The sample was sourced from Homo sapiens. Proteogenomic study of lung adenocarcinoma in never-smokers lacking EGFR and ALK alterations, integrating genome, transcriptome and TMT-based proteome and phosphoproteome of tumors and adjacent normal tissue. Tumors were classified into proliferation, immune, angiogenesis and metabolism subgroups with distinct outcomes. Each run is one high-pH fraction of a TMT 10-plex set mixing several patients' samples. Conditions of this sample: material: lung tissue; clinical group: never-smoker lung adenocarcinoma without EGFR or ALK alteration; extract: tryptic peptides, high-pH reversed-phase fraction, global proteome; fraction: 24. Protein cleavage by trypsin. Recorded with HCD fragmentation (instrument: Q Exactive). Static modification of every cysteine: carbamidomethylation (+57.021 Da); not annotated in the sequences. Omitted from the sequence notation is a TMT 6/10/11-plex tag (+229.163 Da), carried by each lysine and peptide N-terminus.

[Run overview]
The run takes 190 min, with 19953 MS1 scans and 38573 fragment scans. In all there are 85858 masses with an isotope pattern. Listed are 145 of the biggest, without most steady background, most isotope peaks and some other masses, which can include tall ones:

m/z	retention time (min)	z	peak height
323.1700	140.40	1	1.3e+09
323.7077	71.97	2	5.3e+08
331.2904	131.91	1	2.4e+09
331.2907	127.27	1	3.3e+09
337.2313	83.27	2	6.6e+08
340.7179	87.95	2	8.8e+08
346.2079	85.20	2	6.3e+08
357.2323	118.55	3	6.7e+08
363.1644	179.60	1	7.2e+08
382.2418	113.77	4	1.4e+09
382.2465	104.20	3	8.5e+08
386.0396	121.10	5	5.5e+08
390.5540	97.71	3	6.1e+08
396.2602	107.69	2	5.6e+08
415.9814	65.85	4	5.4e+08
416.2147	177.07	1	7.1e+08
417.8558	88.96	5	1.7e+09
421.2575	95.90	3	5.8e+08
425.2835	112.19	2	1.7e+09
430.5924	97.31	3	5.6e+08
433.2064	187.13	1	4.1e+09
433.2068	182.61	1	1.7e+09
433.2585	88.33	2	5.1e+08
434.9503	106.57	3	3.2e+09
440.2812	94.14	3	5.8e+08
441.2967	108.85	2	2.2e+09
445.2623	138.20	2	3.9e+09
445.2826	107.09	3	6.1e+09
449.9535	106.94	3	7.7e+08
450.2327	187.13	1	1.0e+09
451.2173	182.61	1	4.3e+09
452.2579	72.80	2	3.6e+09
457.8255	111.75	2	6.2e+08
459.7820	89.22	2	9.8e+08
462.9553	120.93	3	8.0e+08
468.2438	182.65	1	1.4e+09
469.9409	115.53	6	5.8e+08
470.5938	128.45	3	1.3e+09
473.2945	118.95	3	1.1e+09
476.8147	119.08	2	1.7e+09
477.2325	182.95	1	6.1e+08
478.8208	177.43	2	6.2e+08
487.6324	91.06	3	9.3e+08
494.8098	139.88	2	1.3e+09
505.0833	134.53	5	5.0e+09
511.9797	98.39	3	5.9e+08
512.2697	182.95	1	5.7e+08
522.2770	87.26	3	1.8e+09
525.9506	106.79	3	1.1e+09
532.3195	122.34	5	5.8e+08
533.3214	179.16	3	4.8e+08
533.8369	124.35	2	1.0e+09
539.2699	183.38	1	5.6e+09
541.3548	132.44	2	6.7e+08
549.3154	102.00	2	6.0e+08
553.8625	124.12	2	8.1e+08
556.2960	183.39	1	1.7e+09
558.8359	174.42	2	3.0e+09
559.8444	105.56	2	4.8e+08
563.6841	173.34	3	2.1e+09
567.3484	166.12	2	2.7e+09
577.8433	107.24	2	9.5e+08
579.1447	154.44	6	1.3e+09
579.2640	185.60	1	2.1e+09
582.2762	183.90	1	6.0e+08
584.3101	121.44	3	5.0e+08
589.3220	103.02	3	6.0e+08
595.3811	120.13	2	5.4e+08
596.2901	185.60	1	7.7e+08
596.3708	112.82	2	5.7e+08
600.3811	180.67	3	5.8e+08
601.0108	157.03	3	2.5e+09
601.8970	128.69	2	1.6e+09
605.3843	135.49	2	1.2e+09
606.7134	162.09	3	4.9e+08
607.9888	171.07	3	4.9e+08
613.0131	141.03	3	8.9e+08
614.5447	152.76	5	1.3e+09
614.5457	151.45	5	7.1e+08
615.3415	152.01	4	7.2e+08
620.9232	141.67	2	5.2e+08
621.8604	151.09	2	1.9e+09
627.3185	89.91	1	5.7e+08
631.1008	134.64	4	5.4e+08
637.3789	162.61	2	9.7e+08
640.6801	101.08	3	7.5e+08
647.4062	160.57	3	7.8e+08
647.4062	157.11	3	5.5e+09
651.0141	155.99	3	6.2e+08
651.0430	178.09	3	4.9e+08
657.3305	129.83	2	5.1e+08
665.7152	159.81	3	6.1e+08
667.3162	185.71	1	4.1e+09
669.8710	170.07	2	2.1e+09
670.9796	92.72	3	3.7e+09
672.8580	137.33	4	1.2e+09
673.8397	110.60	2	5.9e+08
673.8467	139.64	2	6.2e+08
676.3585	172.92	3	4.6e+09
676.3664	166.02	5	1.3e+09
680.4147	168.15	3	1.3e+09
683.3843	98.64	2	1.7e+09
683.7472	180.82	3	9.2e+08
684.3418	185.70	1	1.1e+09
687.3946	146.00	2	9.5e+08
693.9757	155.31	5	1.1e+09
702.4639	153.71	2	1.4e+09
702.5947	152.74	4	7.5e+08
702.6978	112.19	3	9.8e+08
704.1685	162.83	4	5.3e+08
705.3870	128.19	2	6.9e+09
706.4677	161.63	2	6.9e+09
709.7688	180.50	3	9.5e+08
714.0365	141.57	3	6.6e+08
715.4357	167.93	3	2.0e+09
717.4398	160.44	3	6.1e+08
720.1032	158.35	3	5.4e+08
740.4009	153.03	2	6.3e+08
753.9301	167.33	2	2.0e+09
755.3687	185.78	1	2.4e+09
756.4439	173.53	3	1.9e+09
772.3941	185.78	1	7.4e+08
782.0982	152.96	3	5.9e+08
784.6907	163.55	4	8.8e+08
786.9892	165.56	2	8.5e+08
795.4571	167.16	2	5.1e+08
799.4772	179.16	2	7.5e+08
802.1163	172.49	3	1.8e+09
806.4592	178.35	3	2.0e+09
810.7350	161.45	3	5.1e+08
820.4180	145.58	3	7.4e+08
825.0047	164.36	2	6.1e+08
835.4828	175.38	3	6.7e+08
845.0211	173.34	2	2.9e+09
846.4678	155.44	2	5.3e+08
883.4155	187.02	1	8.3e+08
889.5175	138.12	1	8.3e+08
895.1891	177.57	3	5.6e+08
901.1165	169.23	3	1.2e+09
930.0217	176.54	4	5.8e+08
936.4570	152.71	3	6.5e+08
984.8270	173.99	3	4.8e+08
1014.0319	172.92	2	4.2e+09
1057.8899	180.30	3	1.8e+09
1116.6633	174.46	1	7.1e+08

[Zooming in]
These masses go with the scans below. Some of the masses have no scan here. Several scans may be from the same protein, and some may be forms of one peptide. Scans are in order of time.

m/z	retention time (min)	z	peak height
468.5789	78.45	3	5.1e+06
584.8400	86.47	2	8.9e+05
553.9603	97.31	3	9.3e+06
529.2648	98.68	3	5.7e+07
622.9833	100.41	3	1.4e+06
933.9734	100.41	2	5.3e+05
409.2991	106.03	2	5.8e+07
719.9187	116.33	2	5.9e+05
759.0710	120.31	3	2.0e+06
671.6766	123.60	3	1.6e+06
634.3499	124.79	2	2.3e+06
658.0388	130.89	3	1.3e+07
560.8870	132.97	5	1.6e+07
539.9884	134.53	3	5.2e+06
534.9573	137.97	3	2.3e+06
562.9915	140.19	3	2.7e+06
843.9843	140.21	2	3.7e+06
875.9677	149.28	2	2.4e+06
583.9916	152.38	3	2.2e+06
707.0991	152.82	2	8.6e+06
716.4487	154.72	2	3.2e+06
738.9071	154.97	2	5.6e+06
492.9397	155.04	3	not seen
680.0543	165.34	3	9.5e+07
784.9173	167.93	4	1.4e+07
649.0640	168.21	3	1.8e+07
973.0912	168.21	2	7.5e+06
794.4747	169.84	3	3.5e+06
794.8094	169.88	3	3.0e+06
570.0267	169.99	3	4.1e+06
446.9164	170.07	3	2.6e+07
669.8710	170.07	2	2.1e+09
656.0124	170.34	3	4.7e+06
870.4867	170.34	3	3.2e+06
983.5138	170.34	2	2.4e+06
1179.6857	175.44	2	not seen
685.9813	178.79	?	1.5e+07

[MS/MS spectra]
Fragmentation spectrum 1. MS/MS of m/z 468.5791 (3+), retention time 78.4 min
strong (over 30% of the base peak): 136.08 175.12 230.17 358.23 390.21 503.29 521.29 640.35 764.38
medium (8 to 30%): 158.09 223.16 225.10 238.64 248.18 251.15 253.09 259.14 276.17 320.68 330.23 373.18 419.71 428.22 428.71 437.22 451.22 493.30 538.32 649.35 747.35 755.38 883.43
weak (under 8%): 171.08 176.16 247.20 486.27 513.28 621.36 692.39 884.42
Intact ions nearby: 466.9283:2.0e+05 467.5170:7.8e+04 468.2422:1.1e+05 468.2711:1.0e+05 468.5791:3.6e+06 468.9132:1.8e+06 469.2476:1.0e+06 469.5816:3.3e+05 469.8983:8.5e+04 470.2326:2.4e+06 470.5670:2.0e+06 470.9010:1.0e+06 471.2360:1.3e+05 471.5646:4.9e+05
Assignment: QYQDHLNTR
Chance of being right: 0.99
Peaks accounted for: 175.12 is y1, 276.17 is y2, 390.21 is y3, 503.29 is y4, 640.35 is y5, 320.68 is y5++, 755.38 is y6, 883.43 is y7, 358.23 is b1, 521.29 is b2, 649.35 is b3, 764.38 is b4, 451.22 is b5++, 158.09 is y1-NH3, 259.14 is y2-NH3, 373.18 is y3-NH3, 486.27 is y4-NH3, 747.35 is b4-NH3, 330.23 is a1, 493.30 is a2, 621.36 is a3, 223.16 is int. HL-CO, 225.10 is int. DH-CO, 251.15 is int. HL, 253.09 is int. DH, 136.08 is immonium Y, 230.17 is tag ion

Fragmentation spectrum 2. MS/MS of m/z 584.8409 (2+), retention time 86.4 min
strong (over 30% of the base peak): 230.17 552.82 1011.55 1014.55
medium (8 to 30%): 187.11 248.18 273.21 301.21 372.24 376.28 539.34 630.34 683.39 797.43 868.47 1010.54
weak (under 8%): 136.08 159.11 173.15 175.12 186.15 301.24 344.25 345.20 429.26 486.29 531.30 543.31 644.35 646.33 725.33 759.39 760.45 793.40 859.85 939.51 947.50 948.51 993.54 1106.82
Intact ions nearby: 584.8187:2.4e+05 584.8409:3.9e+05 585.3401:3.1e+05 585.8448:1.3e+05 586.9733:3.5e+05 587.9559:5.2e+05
Assignment: AAGGGSYK
Chance of being right: 0.99
Peaks accounted for: 376.28 is y1, 539.34 is y2, 683.39 is y4, 797.43 is y6, 868.47 is y7, 301.21 is b1, 372.24 is b2, 429.26 is b3, 486.29 is b4, 543.31 is b5, 630.34 is b6, 793.40 is b7, 273.21 is a1, 344.25 is a2, 136.08 is immonium Y, 230.17 is tag ion

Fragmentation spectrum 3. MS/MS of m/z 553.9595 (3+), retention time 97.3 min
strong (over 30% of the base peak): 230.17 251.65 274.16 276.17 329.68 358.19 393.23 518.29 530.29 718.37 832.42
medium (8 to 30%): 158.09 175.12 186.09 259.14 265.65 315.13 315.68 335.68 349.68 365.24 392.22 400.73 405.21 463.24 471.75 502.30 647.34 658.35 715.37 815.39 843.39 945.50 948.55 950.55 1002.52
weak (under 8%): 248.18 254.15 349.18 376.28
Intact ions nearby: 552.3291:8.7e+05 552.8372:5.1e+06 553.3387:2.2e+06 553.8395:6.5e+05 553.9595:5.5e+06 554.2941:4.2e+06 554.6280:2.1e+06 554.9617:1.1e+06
Assignment: YHQGINAEIETR
Chance of being right: 0.99
Peaks accounted for: 175.12 is y1, 276.17 is y2, 405.21 is y3, 518.29 is y4, 647.34 is y5, 718.37 is y6, 832.42 is y7, 945.50 is y8, 1002.52 is y9, 393.23 is b1, 530.29 is b2, 265.65 is b2++, 658.35 is b3, 329.68 is b3++, 715.37 is b4, 358.19 is b4++, 471.75 is b6++, 158.09 is y1-NH3, 259.14 is y2-NH3, 815.39 is y7-NH3, 349.18 is b4-H2O++, 349.68 is b4-NH3++, 463.24 is b6-NH3++, 365.24 is a1, 502.30 is a2, 186.09 is int. QG, 315.13 is int. NAE, 230.17 is tag ion

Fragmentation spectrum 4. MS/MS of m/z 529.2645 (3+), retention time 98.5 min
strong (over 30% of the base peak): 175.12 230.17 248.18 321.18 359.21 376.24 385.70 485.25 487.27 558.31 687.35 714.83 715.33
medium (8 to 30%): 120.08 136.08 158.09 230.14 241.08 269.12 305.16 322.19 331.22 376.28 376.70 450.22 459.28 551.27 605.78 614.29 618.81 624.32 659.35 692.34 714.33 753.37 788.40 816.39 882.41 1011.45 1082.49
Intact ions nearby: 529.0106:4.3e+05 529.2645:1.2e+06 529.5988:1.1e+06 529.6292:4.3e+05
Assignment: EQAEEERYFR
Chance of being right: 0.99
Peaks accounted for: 175.12 is y1, 322.19 is y2, 485.25 is y3, 321.18 is y4++, 385.70 is y5++, 450.22 is y6++, 614.29 is y9++, 359.21 is b1, 487.27 is b2, 558.31 is b3, 687.35 is b4, 816.39 is b5, 551.27 is b7++, 158.09 is y1-NH3, 305.16 is y2-NH3, 624.32 is y4-NH3, 753.37 is y5-NH3, 376.70 is y5-H2O++, 882.41 is y6-NH3, 1011.45 is y7-NH3, 1082.49 is y8-NH3, 605.78 is y9-NH3++, 331.22 is a1, 459.28 is a2, 659.35 is a4, 788.40 is a5, 120.08 is immonium F, 136.08 is immonium Y, 230.17 is tag ion

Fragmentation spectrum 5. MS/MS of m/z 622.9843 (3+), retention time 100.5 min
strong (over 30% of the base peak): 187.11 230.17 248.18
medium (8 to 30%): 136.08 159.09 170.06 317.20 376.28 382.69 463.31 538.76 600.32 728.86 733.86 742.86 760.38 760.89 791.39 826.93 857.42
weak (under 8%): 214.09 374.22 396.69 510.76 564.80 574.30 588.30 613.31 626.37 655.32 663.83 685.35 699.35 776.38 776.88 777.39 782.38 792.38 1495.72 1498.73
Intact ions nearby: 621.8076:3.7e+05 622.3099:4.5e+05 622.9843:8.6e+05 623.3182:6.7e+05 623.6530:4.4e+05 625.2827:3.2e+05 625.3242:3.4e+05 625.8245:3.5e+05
Assignment: SGPEEQPRDTASPVPA
Chance of being right: 0.99
Peaks accounted for: 187.11 is y2, 317.20 is b1, 374.22 is b2, 600.32 is b4, 857.42 is b6, 613.31 is b9++, 663.83 is b10++, 699.35 is b11++, 742.86 is b12++, 791.39 is b13++, 655.32 is b10-NH3++, 733.86 is b12-H2O++, 782.38 is b13-H2O++, 230.17 is tag ion

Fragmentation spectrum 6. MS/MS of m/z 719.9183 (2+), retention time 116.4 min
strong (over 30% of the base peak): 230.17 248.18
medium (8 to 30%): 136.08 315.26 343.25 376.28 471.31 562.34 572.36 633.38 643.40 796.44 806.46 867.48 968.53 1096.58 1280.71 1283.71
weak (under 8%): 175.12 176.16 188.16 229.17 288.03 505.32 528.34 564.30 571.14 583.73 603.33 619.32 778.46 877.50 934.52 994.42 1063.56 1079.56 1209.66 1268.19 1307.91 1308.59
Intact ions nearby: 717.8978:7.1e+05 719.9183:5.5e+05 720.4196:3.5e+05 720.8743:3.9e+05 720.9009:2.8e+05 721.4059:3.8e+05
Assignment: LQTAYAGEK
Chance of being right: 0.99
Peaks accounted for: 376.28 is y1, 505.32 is y2, 562.34 is y3, 633.38 is y4, 796.44 is y5, 867.48 is y6, 968.53 is y7, 1096.58 is y8, 343.25 is b1, 471.31 is b2, 572.36 is b3, 643.40 is b4, 806.46 is b5, 877.50 is b6, 934.52 is b7, 1063.56 is b8, 1079.56 is y8-NH3, 315.26 is a1, 778.46 is a5, 136.08 is immonium Y, 230.17 is tag ion

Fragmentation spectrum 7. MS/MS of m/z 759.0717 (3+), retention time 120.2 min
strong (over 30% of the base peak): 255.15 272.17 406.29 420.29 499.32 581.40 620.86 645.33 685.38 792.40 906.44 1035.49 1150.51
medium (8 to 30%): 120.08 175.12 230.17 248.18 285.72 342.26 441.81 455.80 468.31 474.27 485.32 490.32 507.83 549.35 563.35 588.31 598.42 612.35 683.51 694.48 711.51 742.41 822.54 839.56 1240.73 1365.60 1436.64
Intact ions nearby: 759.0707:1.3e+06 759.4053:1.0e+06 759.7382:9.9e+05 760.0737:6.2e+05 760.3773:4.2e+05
Assignment: RVLLQASQDENFGNTTPR
Chance of being right: 0.99
Peaks accounted for: 175.12 is y1, 272.17 is y2, 474.27 is y4, 588.31 is y5, 645.33 is y6, 792.40 is y7, 906.44 is y8, 1035.49 is y9, 1150.51 is y10, 1365.60 is y12, 1436.64 is y13, 598.42 is b3, 711.51 is b4, 839.56 is b5, 420.29 is b5++, 455.80 is b6++, 499.32 is b7++, 563.35 is b8++, 1240.73 is b9, 620.86 is b9++, 685.38 is b10++, 742.41 is b11++, 255.15 is y2-NH3, 468.31 is b2-NH3, 581.40 is b3-NH3, 694.48 is b4-NH3, 822.54 is b5-NH3, 490.32 is b7-H2O++, 612.35 is b9-NH3++, 683.51 is a4, 120.08 is immonium F, 230.17 is tag ion

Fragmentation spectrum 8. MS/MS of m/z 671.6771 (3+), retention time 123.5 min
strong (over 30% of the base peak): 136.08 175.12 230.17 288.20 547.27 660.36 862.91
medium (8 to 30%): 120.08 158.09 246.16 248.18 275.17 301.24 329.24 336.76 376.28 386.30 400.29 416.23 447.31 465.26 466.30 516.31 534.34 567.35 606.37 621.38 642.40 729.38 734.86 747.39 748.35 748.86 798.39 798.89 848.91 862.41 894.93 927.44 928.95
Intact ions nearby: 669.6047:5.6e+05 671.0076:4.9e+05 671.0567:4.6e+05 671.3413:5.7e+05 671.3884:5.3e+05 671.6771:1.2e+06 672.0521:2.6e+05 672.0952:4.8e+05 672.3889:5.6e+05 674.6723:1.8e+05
Assignment: GEMLSYGDRQEVEIR picked at isotope +2
Chance of being right: 0.99
Peaks accounted for: 175.12 is y1, 288.20 is y2, 516.31 is y4, 465.26 is y7++, 798.39 is y13++, 862.91 is y14++, 416.23 is b2, 547.27 is b3, 660.36 is b4, 747.39 is b5, 748.35 is b11++, 862.41 is b13++, 158.09 is y1-NH3, 729.38 is b5-H2O, 136.08 is immonium Y, 230.17 is tag ion, 748.86 is b11++ M+1, 798.89 is y13++ M+1

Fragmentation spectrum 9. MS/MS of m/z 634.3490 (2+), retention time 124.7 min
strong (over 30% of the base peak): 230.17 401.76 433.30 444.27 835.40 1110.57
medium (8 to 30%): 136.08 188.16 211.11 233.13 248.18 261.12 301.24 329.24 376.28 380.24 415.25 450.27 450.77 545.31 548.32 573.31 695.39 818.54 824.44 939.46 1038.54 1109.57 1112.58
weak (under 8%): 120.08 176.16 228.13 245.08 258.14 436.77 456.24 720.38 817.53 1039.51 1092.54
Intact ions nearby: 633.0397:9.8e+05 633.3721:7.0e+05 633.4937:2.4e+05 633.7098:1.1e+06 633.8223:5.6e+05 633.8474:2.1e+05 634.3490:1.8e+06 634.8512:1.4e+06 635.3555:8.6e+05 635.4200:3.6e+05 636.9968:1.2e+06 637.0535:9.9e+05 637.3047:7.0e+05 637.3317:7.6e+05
Assignment: VDEFDGK
Chance of being right: 0.99
Peaks accounted for: 376.28 is y1, 433.30 is y2, 548.32 is y3, 695.39 is y4, 824.44 is y5, 939.46 is y6, 329.24 is b1, 444.27 is b2, 573.31 is b3, 720.38 is b4, 835.40 is b5, 301.24 is a1, 545.31 is a3, 245.08 is int. DE, 120.08 is immonium F, 230.17 is tag ion

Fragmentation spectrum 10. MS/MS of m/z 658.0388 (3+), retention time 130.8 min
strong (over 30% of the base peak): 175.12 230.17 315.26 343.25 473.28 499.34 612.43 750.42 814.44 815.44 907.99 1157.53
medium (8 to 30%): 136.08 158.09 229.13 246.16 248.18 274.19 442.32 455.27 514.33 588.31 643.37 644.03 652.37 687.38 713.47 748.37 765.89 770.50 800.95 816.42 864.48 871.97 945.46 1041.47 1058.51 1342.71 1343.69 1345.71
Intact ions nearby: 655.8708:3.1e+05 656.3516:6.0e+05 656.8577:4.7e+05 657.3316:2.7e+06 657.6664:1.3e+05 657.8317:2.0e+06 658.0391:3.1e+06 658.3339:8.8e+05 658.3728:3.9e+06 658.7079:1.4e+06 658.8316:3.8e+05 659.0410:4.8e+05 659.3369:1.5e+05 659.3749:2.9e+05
Assignment: LVGLTGTREEVDQVAR
Chance of being right: 0.99
Peaks accounted for: 175.12 is y1, 246.16 is y2, 473.28 is y4, 588.31 is y5, 687.38 is y6, 816.42 is y7, 945.46 is y8, 765.89 is y14++, 815.44 is y15++, 343.25 is b1, 442.32 is b2, 499.34 is b3, 612.43 is b4, 713.47 is b5, 770.50 is b6, 514.33 is b8++, 643.37 is b10++, 750.42 is b12++, 814.44 is b13++, 158.09 is y1-NH3, 229.13 is y2-NH3, 455.27 is y4-H2O, 315.26 is a1, 652.37 is prec-NH3+++, 230.17 is tag ion

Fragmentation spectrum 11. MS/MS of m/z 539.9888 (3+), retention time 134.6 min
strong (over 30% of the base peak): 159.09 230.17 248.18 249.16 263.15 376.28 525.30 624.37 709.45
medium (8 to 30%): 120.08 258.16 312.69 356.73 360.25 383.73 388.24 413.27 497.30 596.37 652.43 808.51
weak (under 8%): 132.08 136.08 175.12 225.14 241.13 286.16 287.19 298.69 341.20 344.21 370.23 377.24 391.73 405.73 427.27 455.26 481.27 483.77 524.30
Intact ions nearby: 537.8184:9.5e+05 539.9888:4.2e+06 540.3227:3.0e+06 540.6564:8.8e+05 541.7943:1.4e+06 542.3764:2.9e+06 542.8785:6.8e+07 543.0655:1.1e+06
Assignment: GTHVWVGLYK
Chance of being right: 0.99
Peaks accounted for: 376.28 is y1, 652.43 is y3, 709.45 is y4, 808.51 is y5, 287.19 is b1, 388.24 is b2, 525.30 is b3, 263.15 is b3++, 624.37 is b4, 312.69 is b4++, 405.73 is b5++, 455.26 is b6++, 483.77 is b7++, 370.23 is b2-H2O, 360.25 is a2, 497.30 is a3, 596.37 is a4, 258.16 is int. VW-CO, 286.16 is int. VW, 136.08 is immonium Y, 159.09 is immonium W, 230.17 is tag ion

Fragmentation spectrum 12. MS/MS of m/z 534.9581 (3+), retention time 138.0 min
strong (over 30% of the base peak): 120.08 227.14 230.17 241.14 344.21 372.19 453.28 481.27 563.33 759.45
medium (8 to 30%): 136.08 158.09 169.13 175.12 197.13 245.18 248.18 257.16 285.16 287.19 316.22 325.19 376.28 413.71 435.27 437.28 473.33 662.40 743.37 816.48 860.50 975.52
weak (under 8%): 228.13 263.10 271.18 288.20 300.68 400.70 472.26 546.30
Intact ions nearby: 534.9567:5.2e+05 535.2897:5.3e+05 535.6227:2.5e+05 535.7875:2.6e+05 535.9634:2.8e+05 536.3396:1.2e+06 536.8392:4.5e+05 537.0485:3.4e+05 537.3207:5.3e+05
Assignment: GGHFDTPVQFLR
Chance of being right: 0.99
Peaks accounted for: 175.12 is y1, 288.20 is y2, 435.27 is y3, 563.33 is y4, 662.40 is y5, 759.45 is y6, 860.50 is y7, 975.52 is y8, 287.19 is b1, 344.21 is b2, 481.27 is b3, 241.14 is b3++, 743.37 is b5, 372.19 is b5++, 158.09 is y1-NH3, 271.18 is y2-NH3, 546.30 is y4-NH3, 413.71 is b6-H2O++, 316.22 is a2, 453.28 is a3, 169.13 is int. PV-CO, 197.13 is int. PV, 228.13 is int. VQ, 263.10 is int. FD, 325.19 is int. PVQ, 472.26 is int. PVQF, 120.08 is immonium F, 230.17 is tag ion

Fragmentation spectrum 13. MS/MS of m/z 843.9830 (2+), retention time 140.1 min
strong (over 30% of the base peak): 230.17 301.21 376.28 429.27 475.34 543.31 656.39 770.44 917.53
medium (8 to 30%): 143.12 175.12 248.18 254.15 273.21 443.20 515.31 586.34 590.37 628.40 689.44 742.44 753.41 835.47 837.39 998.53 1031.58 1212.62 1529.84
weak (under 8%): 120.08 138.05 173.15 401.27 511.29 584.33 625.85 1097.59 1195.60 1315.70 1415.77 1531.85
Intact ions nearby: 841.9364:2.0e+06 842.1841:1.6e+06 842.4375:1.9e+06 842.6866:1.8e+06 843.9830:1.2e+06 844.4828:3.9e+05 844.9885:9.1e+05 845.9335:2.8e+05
Assignment: AQNLNPMVDVK
Chance of being right: 0.99
Peaks accounted for: 376.28 is y1, 475.34 is y2, 590.37 is y3, 689.44 is y4, 917.53 is y6, 1031.58 is y7, 301.21 is b1, 429.27 is b2, 543.31 is b3, 656.39 is b4, 770.44 is b5, 998.53 is b7, 1097.59 is b8, 1212.62 is b9, 753.41 is b5-NH3, 1195.60 is b9-NH3, 273.21 is a1, 401.27 is a2, 515.31 is a3, 628.40 is a4, 742.44 is a5, 835.47 is prec-NH3++, 443.20 is int. PMVD, 230.17 is tag ion

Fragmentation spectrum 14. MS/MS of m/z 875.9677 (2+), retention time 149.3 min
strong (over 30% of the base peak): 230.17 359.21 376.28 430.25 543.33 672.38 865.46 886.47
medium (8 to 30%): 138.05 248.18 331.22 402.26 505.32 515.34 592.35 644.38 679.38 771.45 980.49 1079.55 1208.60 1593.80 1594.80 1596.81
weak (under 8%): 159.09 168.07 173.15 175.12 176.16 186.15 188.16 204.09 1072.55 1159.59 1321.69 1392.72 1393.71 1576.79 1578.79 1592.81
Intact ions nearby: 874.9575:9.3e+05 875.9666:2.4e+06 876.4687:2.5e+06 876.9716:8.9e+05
Assignment: EALEVDWSSEK
Chance of being right: 0.99
Peaks accounted for: 376.28 is y1, 505.32 is y2, 592.35 is y3, 679.38 is y4, 865.46 is y5, 980.49 is y6, 1079.55 is y7, 1208.60 is y8, 1321.69 is y9, 1392.72 is y10, 359.21 is b1, 430.25 is b2, 543.33 is b3, 672.38 is b4, 771.45 is b5, 886.47 is b6, 1072.55 is b7, 1159.59 is b8, 331.22 is a1, 402.26 is a2, 515.34 is a3, 644.38 is a4, 159.09 is immonium W, 230.17 is tag ion, 1393.71 is y10 M+1

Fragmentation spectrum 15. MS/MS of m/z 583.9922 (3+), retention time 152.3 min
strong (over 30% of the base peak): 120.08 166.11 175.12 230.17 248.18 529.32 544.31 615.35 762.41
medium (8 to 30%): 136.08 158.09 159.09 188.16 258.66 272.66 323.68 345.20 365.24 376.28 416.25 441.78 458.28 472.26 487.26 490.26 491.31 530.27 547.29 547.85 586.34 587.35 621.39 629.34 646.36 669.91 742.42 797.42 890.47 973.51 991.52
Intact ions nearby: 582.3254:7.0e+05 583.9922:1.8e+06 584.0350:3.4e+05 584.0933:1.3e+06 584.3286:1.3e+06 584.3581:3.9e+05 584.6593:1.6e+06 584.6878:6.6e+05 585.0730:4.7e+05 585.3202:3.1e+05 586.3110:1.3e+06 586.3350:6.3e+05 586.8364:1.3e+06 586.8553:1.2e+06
Assignment: WQAFQTLVSERR
Chance of being right: 0.99
Peaks accounted for: 175.12 is y1, 166.11 is y2++, 547.29 is y4, 646.36 is y5, 323.68 is y5++, 416.25 is b1, 544.31 is b2, 615.35 is b3, 762.41 is b4, 890.47 is b5, 991.52 is b6, 158.09 is y1-NH3, 530.27 is y4-NH3, 629.34 is y5-NH3, 742.42 is y6-NH3, 973.51 is b6-H2O, 587.35 is a3, 490.26 is int. FQTL, 120.08 is immonium F, 159.09 is immonium W, 230.17 is tag ion

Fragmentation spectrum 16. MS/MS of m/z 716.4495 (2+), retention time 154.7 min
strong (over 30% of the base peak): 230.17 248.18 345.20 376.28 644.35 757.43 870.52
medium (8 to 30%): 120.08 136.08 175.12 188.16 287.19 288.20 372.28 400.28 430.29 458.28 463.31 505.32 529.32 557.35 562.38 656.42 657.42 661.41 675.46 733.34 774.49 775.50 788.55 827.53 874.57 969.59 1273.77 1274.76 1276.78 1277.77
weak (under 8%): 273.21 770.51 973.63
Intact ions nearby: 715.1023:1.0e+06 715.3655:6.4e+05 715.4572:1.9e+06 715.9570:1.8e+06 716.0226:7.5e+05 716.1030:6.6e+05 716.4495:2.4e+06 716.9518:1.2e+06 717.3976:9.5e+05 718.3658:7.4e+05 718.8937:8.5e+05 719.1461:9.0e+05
Assignment: GIEDIIVSK
Chance of being right: 0.90
Peaks accounted for: 376.28 is y1, 463.31 is y2, 562.38 is y3, 675.46 is y4, 788.55 is y5, 287.19 is b1, 400.28 is b2, 529.32 is b3, 644.35 is b4, 757.43 is b5, 870.52 is b6, 969.59 is b7, 372.28 is a2, 230.17 is tag ion

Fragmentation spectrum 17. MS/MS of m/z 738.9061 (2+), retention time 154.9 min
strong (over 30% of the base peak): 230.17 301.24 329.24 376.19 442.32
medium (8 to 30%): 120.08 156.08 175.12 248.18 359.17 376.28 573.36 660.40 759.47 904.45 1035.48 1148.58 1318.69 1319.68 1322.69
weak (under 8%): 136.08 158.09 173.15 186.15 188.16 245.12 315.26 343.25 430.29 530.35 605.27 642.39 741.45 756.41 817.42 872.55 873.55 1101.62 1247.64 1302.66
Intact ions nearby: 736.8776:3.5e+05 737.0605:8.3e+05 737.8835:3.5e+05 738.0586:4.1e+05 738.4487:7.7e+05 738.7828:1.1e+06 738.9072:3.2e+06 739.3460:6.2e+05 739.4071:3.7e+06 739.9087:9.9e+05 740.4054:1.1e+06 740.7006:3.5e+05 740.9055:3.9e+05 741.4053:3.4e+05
Assignment: VLMSVLNDNSR
Chance of being right: 0.99
Peaks accounted for: 175.12 is y1, 376.19 is y3, 605.27 is y5, 817.42 is y7, 904.45 is y8, 1035.48 is y9, 1148.58 is y10, 329.24 is b1, 442.32 is b2, 573.36 is b3, 660.40 is b4, 759.47 is b5, 872.55 is b6, 1101.62 is b8, 158.09 is y1-NH3, 245.12 is y2-NH3, 359.17 is y3-NH3, 642.39 is b4-H2O, 741.45 is b5-H2O, 301.24 is a1, 230.17 is tag ion

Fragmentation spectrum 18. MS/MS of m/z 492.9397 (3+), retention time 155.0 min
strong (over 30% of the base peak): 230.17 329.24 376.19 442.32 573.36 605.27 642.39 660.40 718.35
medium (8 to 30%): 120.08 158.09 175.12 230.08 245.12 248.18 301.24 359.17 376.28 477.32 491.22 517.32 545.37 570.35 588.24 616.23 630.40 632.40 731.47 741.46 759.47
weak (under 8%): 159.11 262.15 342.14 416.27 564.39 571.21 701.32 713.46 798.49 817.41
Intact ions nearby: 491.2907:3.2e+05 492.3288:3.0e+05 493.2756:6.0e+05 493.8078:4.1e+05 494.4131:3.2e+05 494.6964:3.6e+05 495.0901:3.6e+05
Same neutral mass as scan 17, at another charge and at about the same time. The peaks in common include scan 17's b2, b3, b4, b5, y1, y3, y5 and y7.
Assignment: VLMSVLNDNSR
Chance of being right: 0.99
Peaks accounted for: 175.12 is y1, 262.15 is y2, 376.19 is y3, 491.22 is y4, 605.27 is y5, 718.35 is y6, 817.41 is y7, 329.24 is b1, 442.32 is b2, 573.36 is b3, 660.40 is b4, 759.47 is b5, 158.09 is y1-NH3, 245.12 is y2-NH3, 359.17 is y3-NH3, 588.24 is y5-NH3, 701.32 is y6-NH3, 642.39 is b4-H2O, 741.46 is b5-H2O, 301.24 is a1, 545.37 is a3, 632.40 is a4, 731.47 is a5, 230.08 is int. ND, 230.17 is tag ion

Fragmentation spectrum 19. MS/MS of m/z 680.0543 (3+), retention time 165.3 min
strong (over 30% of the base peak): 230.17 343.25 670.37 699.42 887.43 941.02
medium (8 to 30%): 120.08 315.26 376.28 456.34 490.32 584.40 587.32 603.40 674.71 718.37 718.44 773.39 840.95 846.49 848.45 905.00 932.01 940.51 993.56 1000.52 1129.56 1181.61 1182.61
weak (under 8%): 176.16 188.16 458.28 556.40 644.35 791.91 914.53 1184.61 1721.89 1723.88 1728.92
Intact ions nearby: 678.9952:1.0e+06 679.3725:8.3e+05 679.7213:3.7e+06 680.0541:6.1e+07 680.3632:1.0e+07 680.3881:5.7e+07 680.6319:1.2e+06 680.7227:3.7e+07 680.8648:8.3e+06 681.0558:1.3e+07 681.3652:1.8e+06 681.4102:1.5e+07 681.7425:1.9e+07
Assignment: LLQDFFNGRDLNK
Chance of being right: 0.99
Peaks accounted for: 376.28 is y1, 490.32 is y2, 603.40 is y3, 718.44 is y4, 670.37 is y9++, 791.91 is y11++, 848.45 is y12++, 343.25 is b1, 456.34 is b2, 584.40 is b3, 699.42 is b4, 846.49 is b5, 993.56 is b6, 914.53 is y6-NH3, 315.26 is a1, 556.40 is a3, 120.08 is immonium F, 230.17 is tag ion

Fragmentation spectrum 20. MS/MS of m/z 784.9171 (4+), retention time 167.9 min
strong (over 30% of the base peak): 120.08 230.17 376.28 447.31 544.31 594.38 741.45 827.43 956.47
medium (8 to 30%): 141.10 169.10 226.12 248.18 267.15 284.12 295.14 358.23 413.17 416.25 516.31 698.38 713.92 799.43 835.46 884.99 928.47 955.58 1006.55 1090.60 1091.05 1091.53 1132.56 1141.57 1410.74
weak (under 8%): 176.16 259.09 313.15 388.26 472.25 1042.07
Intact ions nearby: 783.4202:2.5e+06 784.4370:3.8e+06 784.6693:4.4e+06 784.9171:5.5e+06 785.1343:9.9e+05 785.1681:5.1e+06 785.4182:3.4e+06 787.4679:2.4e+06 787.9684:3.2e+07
Assignment: WQPGEEPAGSVVQDSRLDTIFFAK picked at isotope +1
Chance of being right: 0.99
Peaks accounted for: 376.28 is y1, 447.31 is y2, 594.38 is y3, 741.45 is y4, 955.58 is y6, 713.92 is y10++, 835.46 is y12++, 884.99 is y13++, 1006.55 is y16++, 1042.07 is y17++, 1090.60 is y18++, 416.25 is b1, 544.31 is b2, 698.38 is b4, 827.43 is b5, 956.47 is b6, 1091.05 is b18++, 1141.57 is b19++, 1132.56 is b19-H2O++, 388.26 is a1, 516.31 is a2, 799.43 is a5, 928.47 is a6, 141.10 is int. PA-CO, 169.10 is int. PA, 226.12 is int. QP, 259.09 is int. EE, 284.12 is int. PGE, 313.15 is int. PAGS, 413.17 is int. PGEE, 472.25 is int. DSRL, 120.08 is immonium F, 230.17 is tag ion

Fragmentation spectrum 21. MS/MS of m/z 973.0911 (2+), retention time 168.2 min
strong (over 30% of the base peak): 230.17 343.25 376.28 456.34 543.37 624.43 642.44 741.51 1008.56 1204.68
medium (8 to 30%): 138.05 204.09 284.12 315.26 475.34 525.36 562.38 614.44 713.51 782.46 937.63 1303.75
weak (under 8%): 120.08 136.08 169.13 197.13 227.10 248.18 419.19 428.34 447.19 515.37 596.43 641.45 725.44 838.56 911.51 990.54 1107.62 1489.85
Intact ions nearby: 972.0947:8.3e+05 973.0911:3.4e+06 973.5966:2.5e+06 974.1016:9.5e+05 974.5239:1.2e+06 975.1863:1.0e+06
Assignment: LLSVVPVPEGYSVK
Chance of being right: 0.99
Peaks accounted for: 376.28 is y1, 475.34 is y2, 562.38 is y3, 725.44 is y4, 782.46 is y5, 911.51 is y6, 1008.56 is y7, 1107.62 is y8, 1204.68 is y9, 1303.75 is y10, 1489.85 is y12, 343.25 is b1, 456.34 is b2, 543.37 is b3, 642.44 is b4, 741.51 is b5, 838.56 is b6, 937.63 is b7, 990.54 is y7-H2O, 525.36 is b3-H2O, 624.43 is b4-H2O, 315.26 is a1, 428.34 is a2, 515.37 is a3, 614.44 is a4, 713.51 is a5, 169.13 is int. VP-CO, 197.13 is int. VP, 227.10 is int. PE, 284.12 is int. PEG, 447.19 is int. PEGY, 136.08 is immonium Y, 230.17 is tag ion

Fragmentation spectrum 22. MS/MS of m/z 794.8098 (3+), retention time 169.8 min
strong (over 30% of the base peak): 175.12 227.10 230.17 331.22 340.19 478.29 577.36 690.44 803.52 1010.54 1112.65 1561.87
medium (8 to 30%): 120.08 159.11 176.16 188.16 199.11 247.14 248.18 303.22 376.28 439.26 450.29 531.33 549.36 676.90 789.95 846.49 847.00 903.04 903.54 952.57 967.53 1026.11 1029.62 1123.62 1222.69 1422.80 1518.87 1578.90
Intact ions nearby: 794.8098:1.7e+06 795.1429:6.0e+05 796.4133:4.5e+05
Assignment: TFVIIPELVLPNREVASVR picked at isotope +1
Chance of being right: 0.90
Peaks accounted for: 175.12 is y1, 531.33 is y5, 676.90 is y12++, 1578.90 is y14, 789.95 is y14++, 846.49 is y15++, 903.04 is y16++, 952.57 is y17++, 1026.11 is y18++, 331.22 is b1, 478.29 is b2, 577.36 is b3, 690.44 is b4, 803.52 is b5, 1029.62 is b7, 1010.54 is y9-NH3, 1123.62 is y10-NH3, 1222.69 is y11-NH3, 1561.87 is y14-NH3, 303.22 is a1, 450.29 is a2, 549.36 is a3, 199.11 is int. PE-CO, 227.10 is int. PE, 247.14 is int. FV, 340.19 is int. IPE, 439.26 is int. PELV, 120.08 is immonium F, 230.17 is tag ion, 847.00 is y15++ M+1, 903.54 is y16++ M+1

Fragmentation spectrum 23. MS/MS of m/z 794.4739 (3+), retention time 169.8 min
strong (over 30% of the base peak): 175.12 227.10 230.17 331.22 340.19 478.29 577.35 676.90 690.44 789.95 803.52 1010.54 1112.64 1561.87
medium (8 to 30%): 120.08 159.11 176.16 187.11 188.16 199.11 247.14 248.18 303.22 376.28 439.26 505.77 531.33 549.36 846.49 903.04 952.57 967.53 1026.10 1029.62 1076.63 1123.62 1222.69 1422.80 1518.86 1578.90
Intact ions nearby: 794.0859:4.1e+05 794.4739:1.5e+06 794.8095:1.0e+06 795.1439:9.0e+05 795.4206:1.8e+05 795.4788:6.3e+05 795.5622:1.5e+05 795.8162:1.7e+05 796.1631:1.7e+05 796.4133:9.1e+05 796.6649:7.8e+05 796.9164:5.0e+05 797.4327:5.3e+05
Assignment: TFVIIPELVLPNREVASVR
Chance of being right: 0.90
Peaks accounted for: 175.12 is y1, 531.33 is y5, 676.90 is y12++, 1578.90 is y14, 789.95 is y14++, 846.49 is y15++, 903.04 is y16++, 952.57 is y17++, 1026.10 is y18++, 331.22 is b1, 478.29 is b2, 577.35 is b3, 690.44 is b4, 803.52 is b5, 1029.62 is b7, 1010.54 is y9-NH3, 505.77 is y9-NH3++, 1123.62 is y10-NH3, 1222.69 is y11-NH3, 1561.87 is y14-NH3, 303.22 is a1, 549.36 is a3, 159.11 is int. SV-CO, 187.11 is int. SV, 199.11 is int. PE-CO, 227.10 is int. PE, 247.14 is int. FV, 340.19 is int. IPE, 439.26 is int. PELV, 120.08 is immonium F, 230.17 is tag ion

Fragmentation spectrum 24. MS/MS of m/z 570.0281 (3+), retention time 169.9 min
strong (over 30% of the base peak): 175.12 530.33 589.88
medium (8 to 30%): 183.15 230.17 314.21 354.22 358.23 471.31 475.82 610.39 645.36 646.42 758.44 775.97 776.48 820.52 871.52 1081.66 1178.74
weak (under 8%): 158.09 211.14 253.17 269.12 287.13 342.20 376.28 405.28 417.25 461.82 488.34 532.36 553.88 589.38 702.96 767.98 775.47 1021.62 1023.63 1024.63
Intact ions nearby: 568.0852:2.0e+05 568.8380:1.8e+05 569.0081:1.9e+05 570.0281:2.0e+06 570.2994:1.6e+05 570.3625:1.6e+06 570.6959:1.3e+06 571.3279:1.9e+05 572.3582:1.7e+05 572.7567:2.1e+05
Assignment: QLRPLLLDLLER
Chance of being right: 0.99
Peaks accounted for: 175.12 is y1, 417.25 is y3, 530.33 is y4, 645.36 is y5, 758.44 is y6, 871.52 is y7, 1081.66 is y9, 358.23 is b1, 471.31 is b2, 314.21 is b3++, 475.82 is b6++, 532.36 is b7++, 1178.74 is b8, 589.88 is b8++, 646.42 is b9++, 702.96 is b10++, 158.09 is y1-NH3, 287.13 is y2-NH3, 610.39 is b3-NH3, 354.22 is b4-NH3++, 820.52 is b5-NH3, 183.15 is int. PL-CO, 211.14 is int. PL, 342.20 is int. LLD, 230.17 is tag ion

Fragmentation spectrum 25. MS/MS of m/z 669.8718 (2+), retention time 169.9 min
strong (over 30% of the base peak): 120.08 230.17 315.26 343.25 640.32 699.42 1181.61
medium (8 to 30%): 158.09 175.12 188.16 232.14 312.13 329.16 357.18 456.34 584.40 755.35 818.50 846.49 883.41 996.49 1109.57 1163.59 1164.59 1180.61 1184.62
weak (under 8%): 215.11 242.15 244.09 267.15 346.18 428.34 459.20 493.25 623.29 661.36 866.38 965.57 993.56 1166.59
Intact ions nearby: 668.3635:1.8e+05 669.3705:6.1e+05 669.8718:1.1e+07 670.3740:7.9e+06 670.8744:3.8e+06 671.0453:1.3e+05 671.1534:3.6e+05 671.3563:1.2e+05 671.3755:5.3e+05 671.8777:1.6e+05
Relative to scan 19, this peptide measures about 699.41 Da lighter. Recurring here: that scan's b1, b2, b3, b4, b5 and b6.
Assignment: LLQDFFNGR
Chance of being right: 0.99
Peaks accounted for: 175.12 is y1, 232.14 is y2, 346.18 is y3, 493.25 is y4, 640.32 is y5, 755.35 is y6, 883.41 is y7, 996.49 is y8, 343.25 is b1, 456.34 is b2, 584.40 is b3, 699.42 is b4, 846.49 is b5, 993.56 is b6, 158.09 is y1-NH3, 215.11 is y2-NH3, 329.16 is y3-NH3, 623.29 is y5-NH3, 866.38 is y7-NH3, 315.26 is a1, 428.34 is a2, 818.50 is a5, 965.57 is a6, 661.36 is prec-NH3++, 242.15 is int. LQ, 244.09 is int. QD, 357.18 is int. LQD, 120.08 is immonium F, 230.17 is tag ion

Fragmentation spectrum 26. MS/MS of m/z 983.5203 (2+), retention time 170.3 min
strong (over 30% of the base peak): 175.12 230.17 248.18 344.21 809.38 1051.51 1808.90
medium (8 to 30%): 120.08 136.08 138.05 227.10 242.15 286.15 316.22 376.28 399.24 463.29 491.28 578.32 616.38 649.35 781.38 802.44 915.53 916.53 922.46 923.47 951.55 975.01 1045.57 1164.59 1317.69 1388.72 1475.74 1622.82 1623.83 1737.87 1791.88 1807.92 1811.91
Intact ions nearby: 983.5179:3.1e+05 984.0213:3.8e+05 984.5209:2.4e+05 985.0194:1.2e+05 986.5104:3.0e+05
Assignment: NFSACLELGESLLQR
Chance of being right: 0.99
Peaks accounted for: 175.12 is y1, 616.38 is y5, 802.44 is y7, 915.53 is y8, 1317.69 is y11, 1388.72 is y12, 1475.74 is y13, 1622.82 is y14, 344.21 is b1, 491.28 is b2, 578.32 is b3, 649.35 is b4, 809.38 is b5, 922.46 is b6, 1051.51 is b7, 1164.59 is b8, 286.15 is y2-NH3, 399.24 is y3-NH3, 316.22 is a1, 463.29 is a2, 781.38 is a5, 975.01 is prec-NH3++, 242.15 is int. LQ, 120.08 is immonium F, 230.17 is tag ion, 916.53 is y8 M+1, 1623.83 is y14 M+1

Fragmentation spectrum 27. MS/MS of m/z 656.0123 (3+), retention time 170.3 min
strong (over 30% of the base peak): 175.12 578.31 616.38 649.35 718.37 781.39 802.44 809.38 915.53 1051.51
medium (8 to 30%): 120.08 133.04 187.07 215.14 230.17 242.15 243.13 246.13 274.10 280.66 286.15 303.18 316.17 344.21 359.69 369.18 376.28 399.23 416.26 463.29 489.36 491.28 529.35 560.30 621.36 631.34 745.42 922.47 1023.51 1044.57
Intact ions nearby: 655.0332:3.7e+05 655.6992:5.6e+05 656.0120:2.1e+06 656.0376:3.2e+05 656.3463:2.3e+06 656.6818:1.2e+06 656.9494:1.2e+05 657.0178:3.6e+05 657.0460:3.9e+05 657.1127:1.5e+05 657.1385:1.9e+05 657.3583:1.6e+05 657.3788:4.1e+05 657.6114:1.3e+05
The same neutral mass as scan 26, at another charge and at about the same time. Shared peaks include that scan's b4, b5, b6, b7, y1, y5, y7 and y8.
Assignment: NFSACLELGESLLQR
Chance of being right: 0.99
Peaks accounted for: 175.12 is y1, 303.18 is y2, 416.26 is y3, 529.35 is y4, 616.38 is y5, 745.42 is y6, 802.44 is y7, 915.53 is y8, 1044.57 is y9, 344.21 is b1, 491.28 is b2, 578.31 is b3, 649.35 is b4, 809.38 is b5, 922.47 is b6, 1051.51 is b7, 286.15 is y2-NH3, 399.23 is y3-NH3, 560.30 is b3-H2O, 631.34 is b4-H2O, 463.29 is a2, 621.36 is a4, 781.39 is a5, 1023.51 is a7, 187.07 is int. GE, 215.14 is int. LE-CO, 242.15 is int. LQ, 243.13 is int. LE, 274.10 is int. GES, 120.08 is immonium F, 133.04 is immonium C(cam), 230.17 is tag ion

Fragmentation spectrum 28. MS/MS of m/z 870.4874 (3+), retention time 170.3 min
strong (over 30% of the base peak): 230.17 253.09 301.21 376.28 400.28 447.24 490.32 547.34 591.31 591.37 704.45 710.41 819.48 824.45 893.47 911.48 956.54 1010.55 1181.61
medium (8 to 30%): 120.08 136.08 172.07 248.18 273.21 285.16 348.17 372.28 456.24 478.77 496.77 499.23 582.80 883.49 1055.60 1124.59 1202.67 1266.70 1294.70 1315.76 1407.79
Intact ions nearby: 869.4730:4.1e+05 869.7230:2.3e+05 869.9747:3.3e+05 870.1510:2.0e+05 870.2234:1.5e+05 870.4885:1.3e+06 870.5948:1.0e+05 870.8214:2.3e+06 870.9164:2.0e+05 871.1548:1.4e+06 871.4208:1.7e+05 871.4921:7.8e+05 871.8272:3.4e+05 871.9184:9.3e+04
Assignment: AVFYNSVNGIIFVHDLTNK
Chance of being right: 0.99
Peaks accounted for: 376.28 is y1, 490.32 is y2, 591.37 is y3, 704.45 is y4, 819.48 is y5, 956.54 is y6, 478.77 is y6++, 1055.60 is y7, 1202.67 is y8, 1315.76 is y9, 301.21 is b1, 400.28 is b2, 547.34 is b3, 710.41 is b4, 824.45 is b5, 911.48 is b6, 1010.55 is b7, 1124.59 is b8, 1181.61 is b9, 1294.70 is b10, 1407.79 is b11, 893.47 is b6-H2O, 273.21 is a1, 372.28 is a2, 883.49 is a6, 1266.70 is a10, 172.07 is int. NG, 253.09 is int. HD, 285.16 is int. NGI, 499.23 is int. FVHD, 120.08 is immonium F, 136.08 is immonium Y, 230.17 is tag ion

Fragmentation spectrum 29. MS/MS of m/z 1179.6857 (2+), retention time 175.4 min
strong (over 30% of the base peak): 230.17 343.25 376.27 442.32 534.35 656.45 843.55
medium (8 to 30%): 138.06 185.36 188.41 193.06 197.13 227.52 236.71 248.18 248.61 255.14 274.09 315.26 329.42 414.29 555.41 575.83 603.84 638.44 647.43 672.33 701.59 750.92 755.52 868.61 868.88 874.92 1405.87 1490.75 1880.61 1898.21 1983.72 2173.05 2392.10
Assignment: IVLTVLVSDCGEPVLGTK
Chance of being right: 0.99
Peaks accounted for: 376.27 is y1, 534.35 is y3, 647.43 is y4, 843.55 is y6, 343.25 is b1, 442.32 is b2, 555.41 is b3, 656.45 is b4, 755.52 is b5, 868.61 is b6, 638.44 is b4-H2O, 315.26 is a1, 197.13 is int. PV, 230.17 is tag ion

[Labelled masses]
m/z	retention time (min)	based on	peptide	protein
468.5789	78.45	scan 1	QYQDHLNTR	SPTB
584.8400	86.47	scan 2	AAGGGSYK	DDX1
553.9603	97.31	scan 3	YHQGINAEIETR	SPTB
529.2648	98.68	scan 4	EQAEEERYFR	ATP5IF1
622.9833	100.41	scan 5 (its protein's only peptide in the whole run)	SGPEEQPRDTASPVPA	DMAC2 (rests on one peptide)
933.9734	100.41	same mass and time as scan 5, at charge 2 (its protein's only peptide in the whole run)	SGPEEQPRDTASPVPA	DMAC2 (rests on one peptide)
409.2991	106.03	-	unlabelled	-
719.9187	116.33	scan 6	LQTAYAGEK	SPTB
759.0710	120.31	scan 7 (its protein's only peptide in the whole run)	RVLLQASQDENFGNTTPR	NUP107 (rests on one peptide)
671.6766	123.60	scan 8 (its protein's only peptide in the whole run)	GEMLSYGDRQEVEIR picked at isotope +2	QNG1 (rests on one peptide)
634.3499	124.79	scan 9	VDEFDGK	DDX1
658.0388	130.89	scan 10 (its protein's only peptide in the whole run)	LVGLTGTREEVDQVAR	SCO1 (rests on one peptide)
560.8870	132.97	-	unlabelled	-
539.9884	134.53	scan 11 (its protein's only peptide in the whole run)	GTHVWVGLYK	COL10A1 (rests on one peptide)
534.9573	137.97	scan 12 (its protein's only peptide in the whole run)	GGHFDTPVQFLR	HECA (rests on one peptide)
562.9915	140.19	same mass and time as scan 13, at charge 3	AQNLNPMVDVK	SAE1
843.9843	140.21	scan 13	AQNLNPMVDVK	SAE1
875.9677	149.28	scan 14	EALEVDWSSEK	SAE1
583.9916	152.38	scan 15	WQAFQTLVSERR	SPTB
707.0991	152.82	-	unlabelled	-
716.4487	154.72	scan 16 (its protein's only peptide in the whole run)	GIEDIIVSK	CRNKL1 (rests on one peptide)
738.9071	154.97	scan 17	VLMSVLNDNSR	C2
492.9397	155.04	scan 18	VLMSVLNDNSR	C2
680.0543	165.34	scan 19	LLQDFFNGRDLNK	HSPA1A
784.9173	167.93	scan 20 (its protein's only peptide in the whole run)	WQPGEEPAGSVVQDSRLDTIFFAK picked at isotope +1	UCHL5 (rests on one peptide)
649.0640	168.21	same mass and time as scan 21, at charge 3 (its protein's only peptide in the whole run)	LLSVVPVPEGYSVK	ADISSP (rests on one peptide)
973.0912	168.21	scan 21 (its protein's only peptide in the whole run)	LLSVVPVPEGYSVK	ADISSP (rests on one peptide)
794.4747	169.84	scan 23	TFVIIPELVLPNREVASVR	CDHR2
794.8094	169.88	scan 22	TFVIIPELVLPNREVASVR picked at isotope +1	CDHR2
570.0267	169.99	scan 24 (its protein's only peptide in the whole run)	QLRPLLLDLLER	MDN1 (rests on one peptide)
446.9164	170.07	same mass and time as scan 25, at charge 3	LLQDFFNGR	HSPA1A
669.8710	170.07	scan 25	LLQDFFNGR	HSPA1A
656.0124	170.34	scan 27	NFSACLELGESLLQR	SPTB
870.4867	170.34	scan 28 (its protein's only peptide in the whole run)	AVFYNSVNGIIFVHDLTNK	RABL3 (rests on one peptide)
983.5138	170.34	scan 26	NFSACLELGESLLQR	SPTB
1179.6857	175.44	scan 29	IVLTVLVSDCGEPVLGTK	CDHR2
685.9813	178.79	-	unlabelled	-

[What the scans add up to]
- Scans 1, 3, 6, 15, 26 and 27: 5 peptides of Spectrin beta chain, erythrocytic (SPTB, P11277). These scans cover residues 927-947, 1862-1870, 1944-1955 and 1958-1972 of its 2137 residues.
- Scans 2 and 9: 2 peptides of ATP-dependent RNA helicase DDX1 (DDX1, Q92499). These scans cover residues 681-687 and 695-702 of its 740 residues.
- Scans 13 and 14: 2 peptides of SUMO-activating enzyme subunit 1 (SAE1, Q9UBE0). These scans cover residues 99-109 and 218-228 of its 346 residues.
- Scans 19 and 25: 2 peptides of Heat shock 70 kDa protein 1A (HSPA1A, P0DMV8). These scans cover residues 349-361 of its 641 residues.
- Scans 22, 23 and 29: 2 peptides of Cadherin-related family member 2 (CDHR2, Q9BYE9). These scans cover residues 661-678 and 934-952 of its 1310 residues.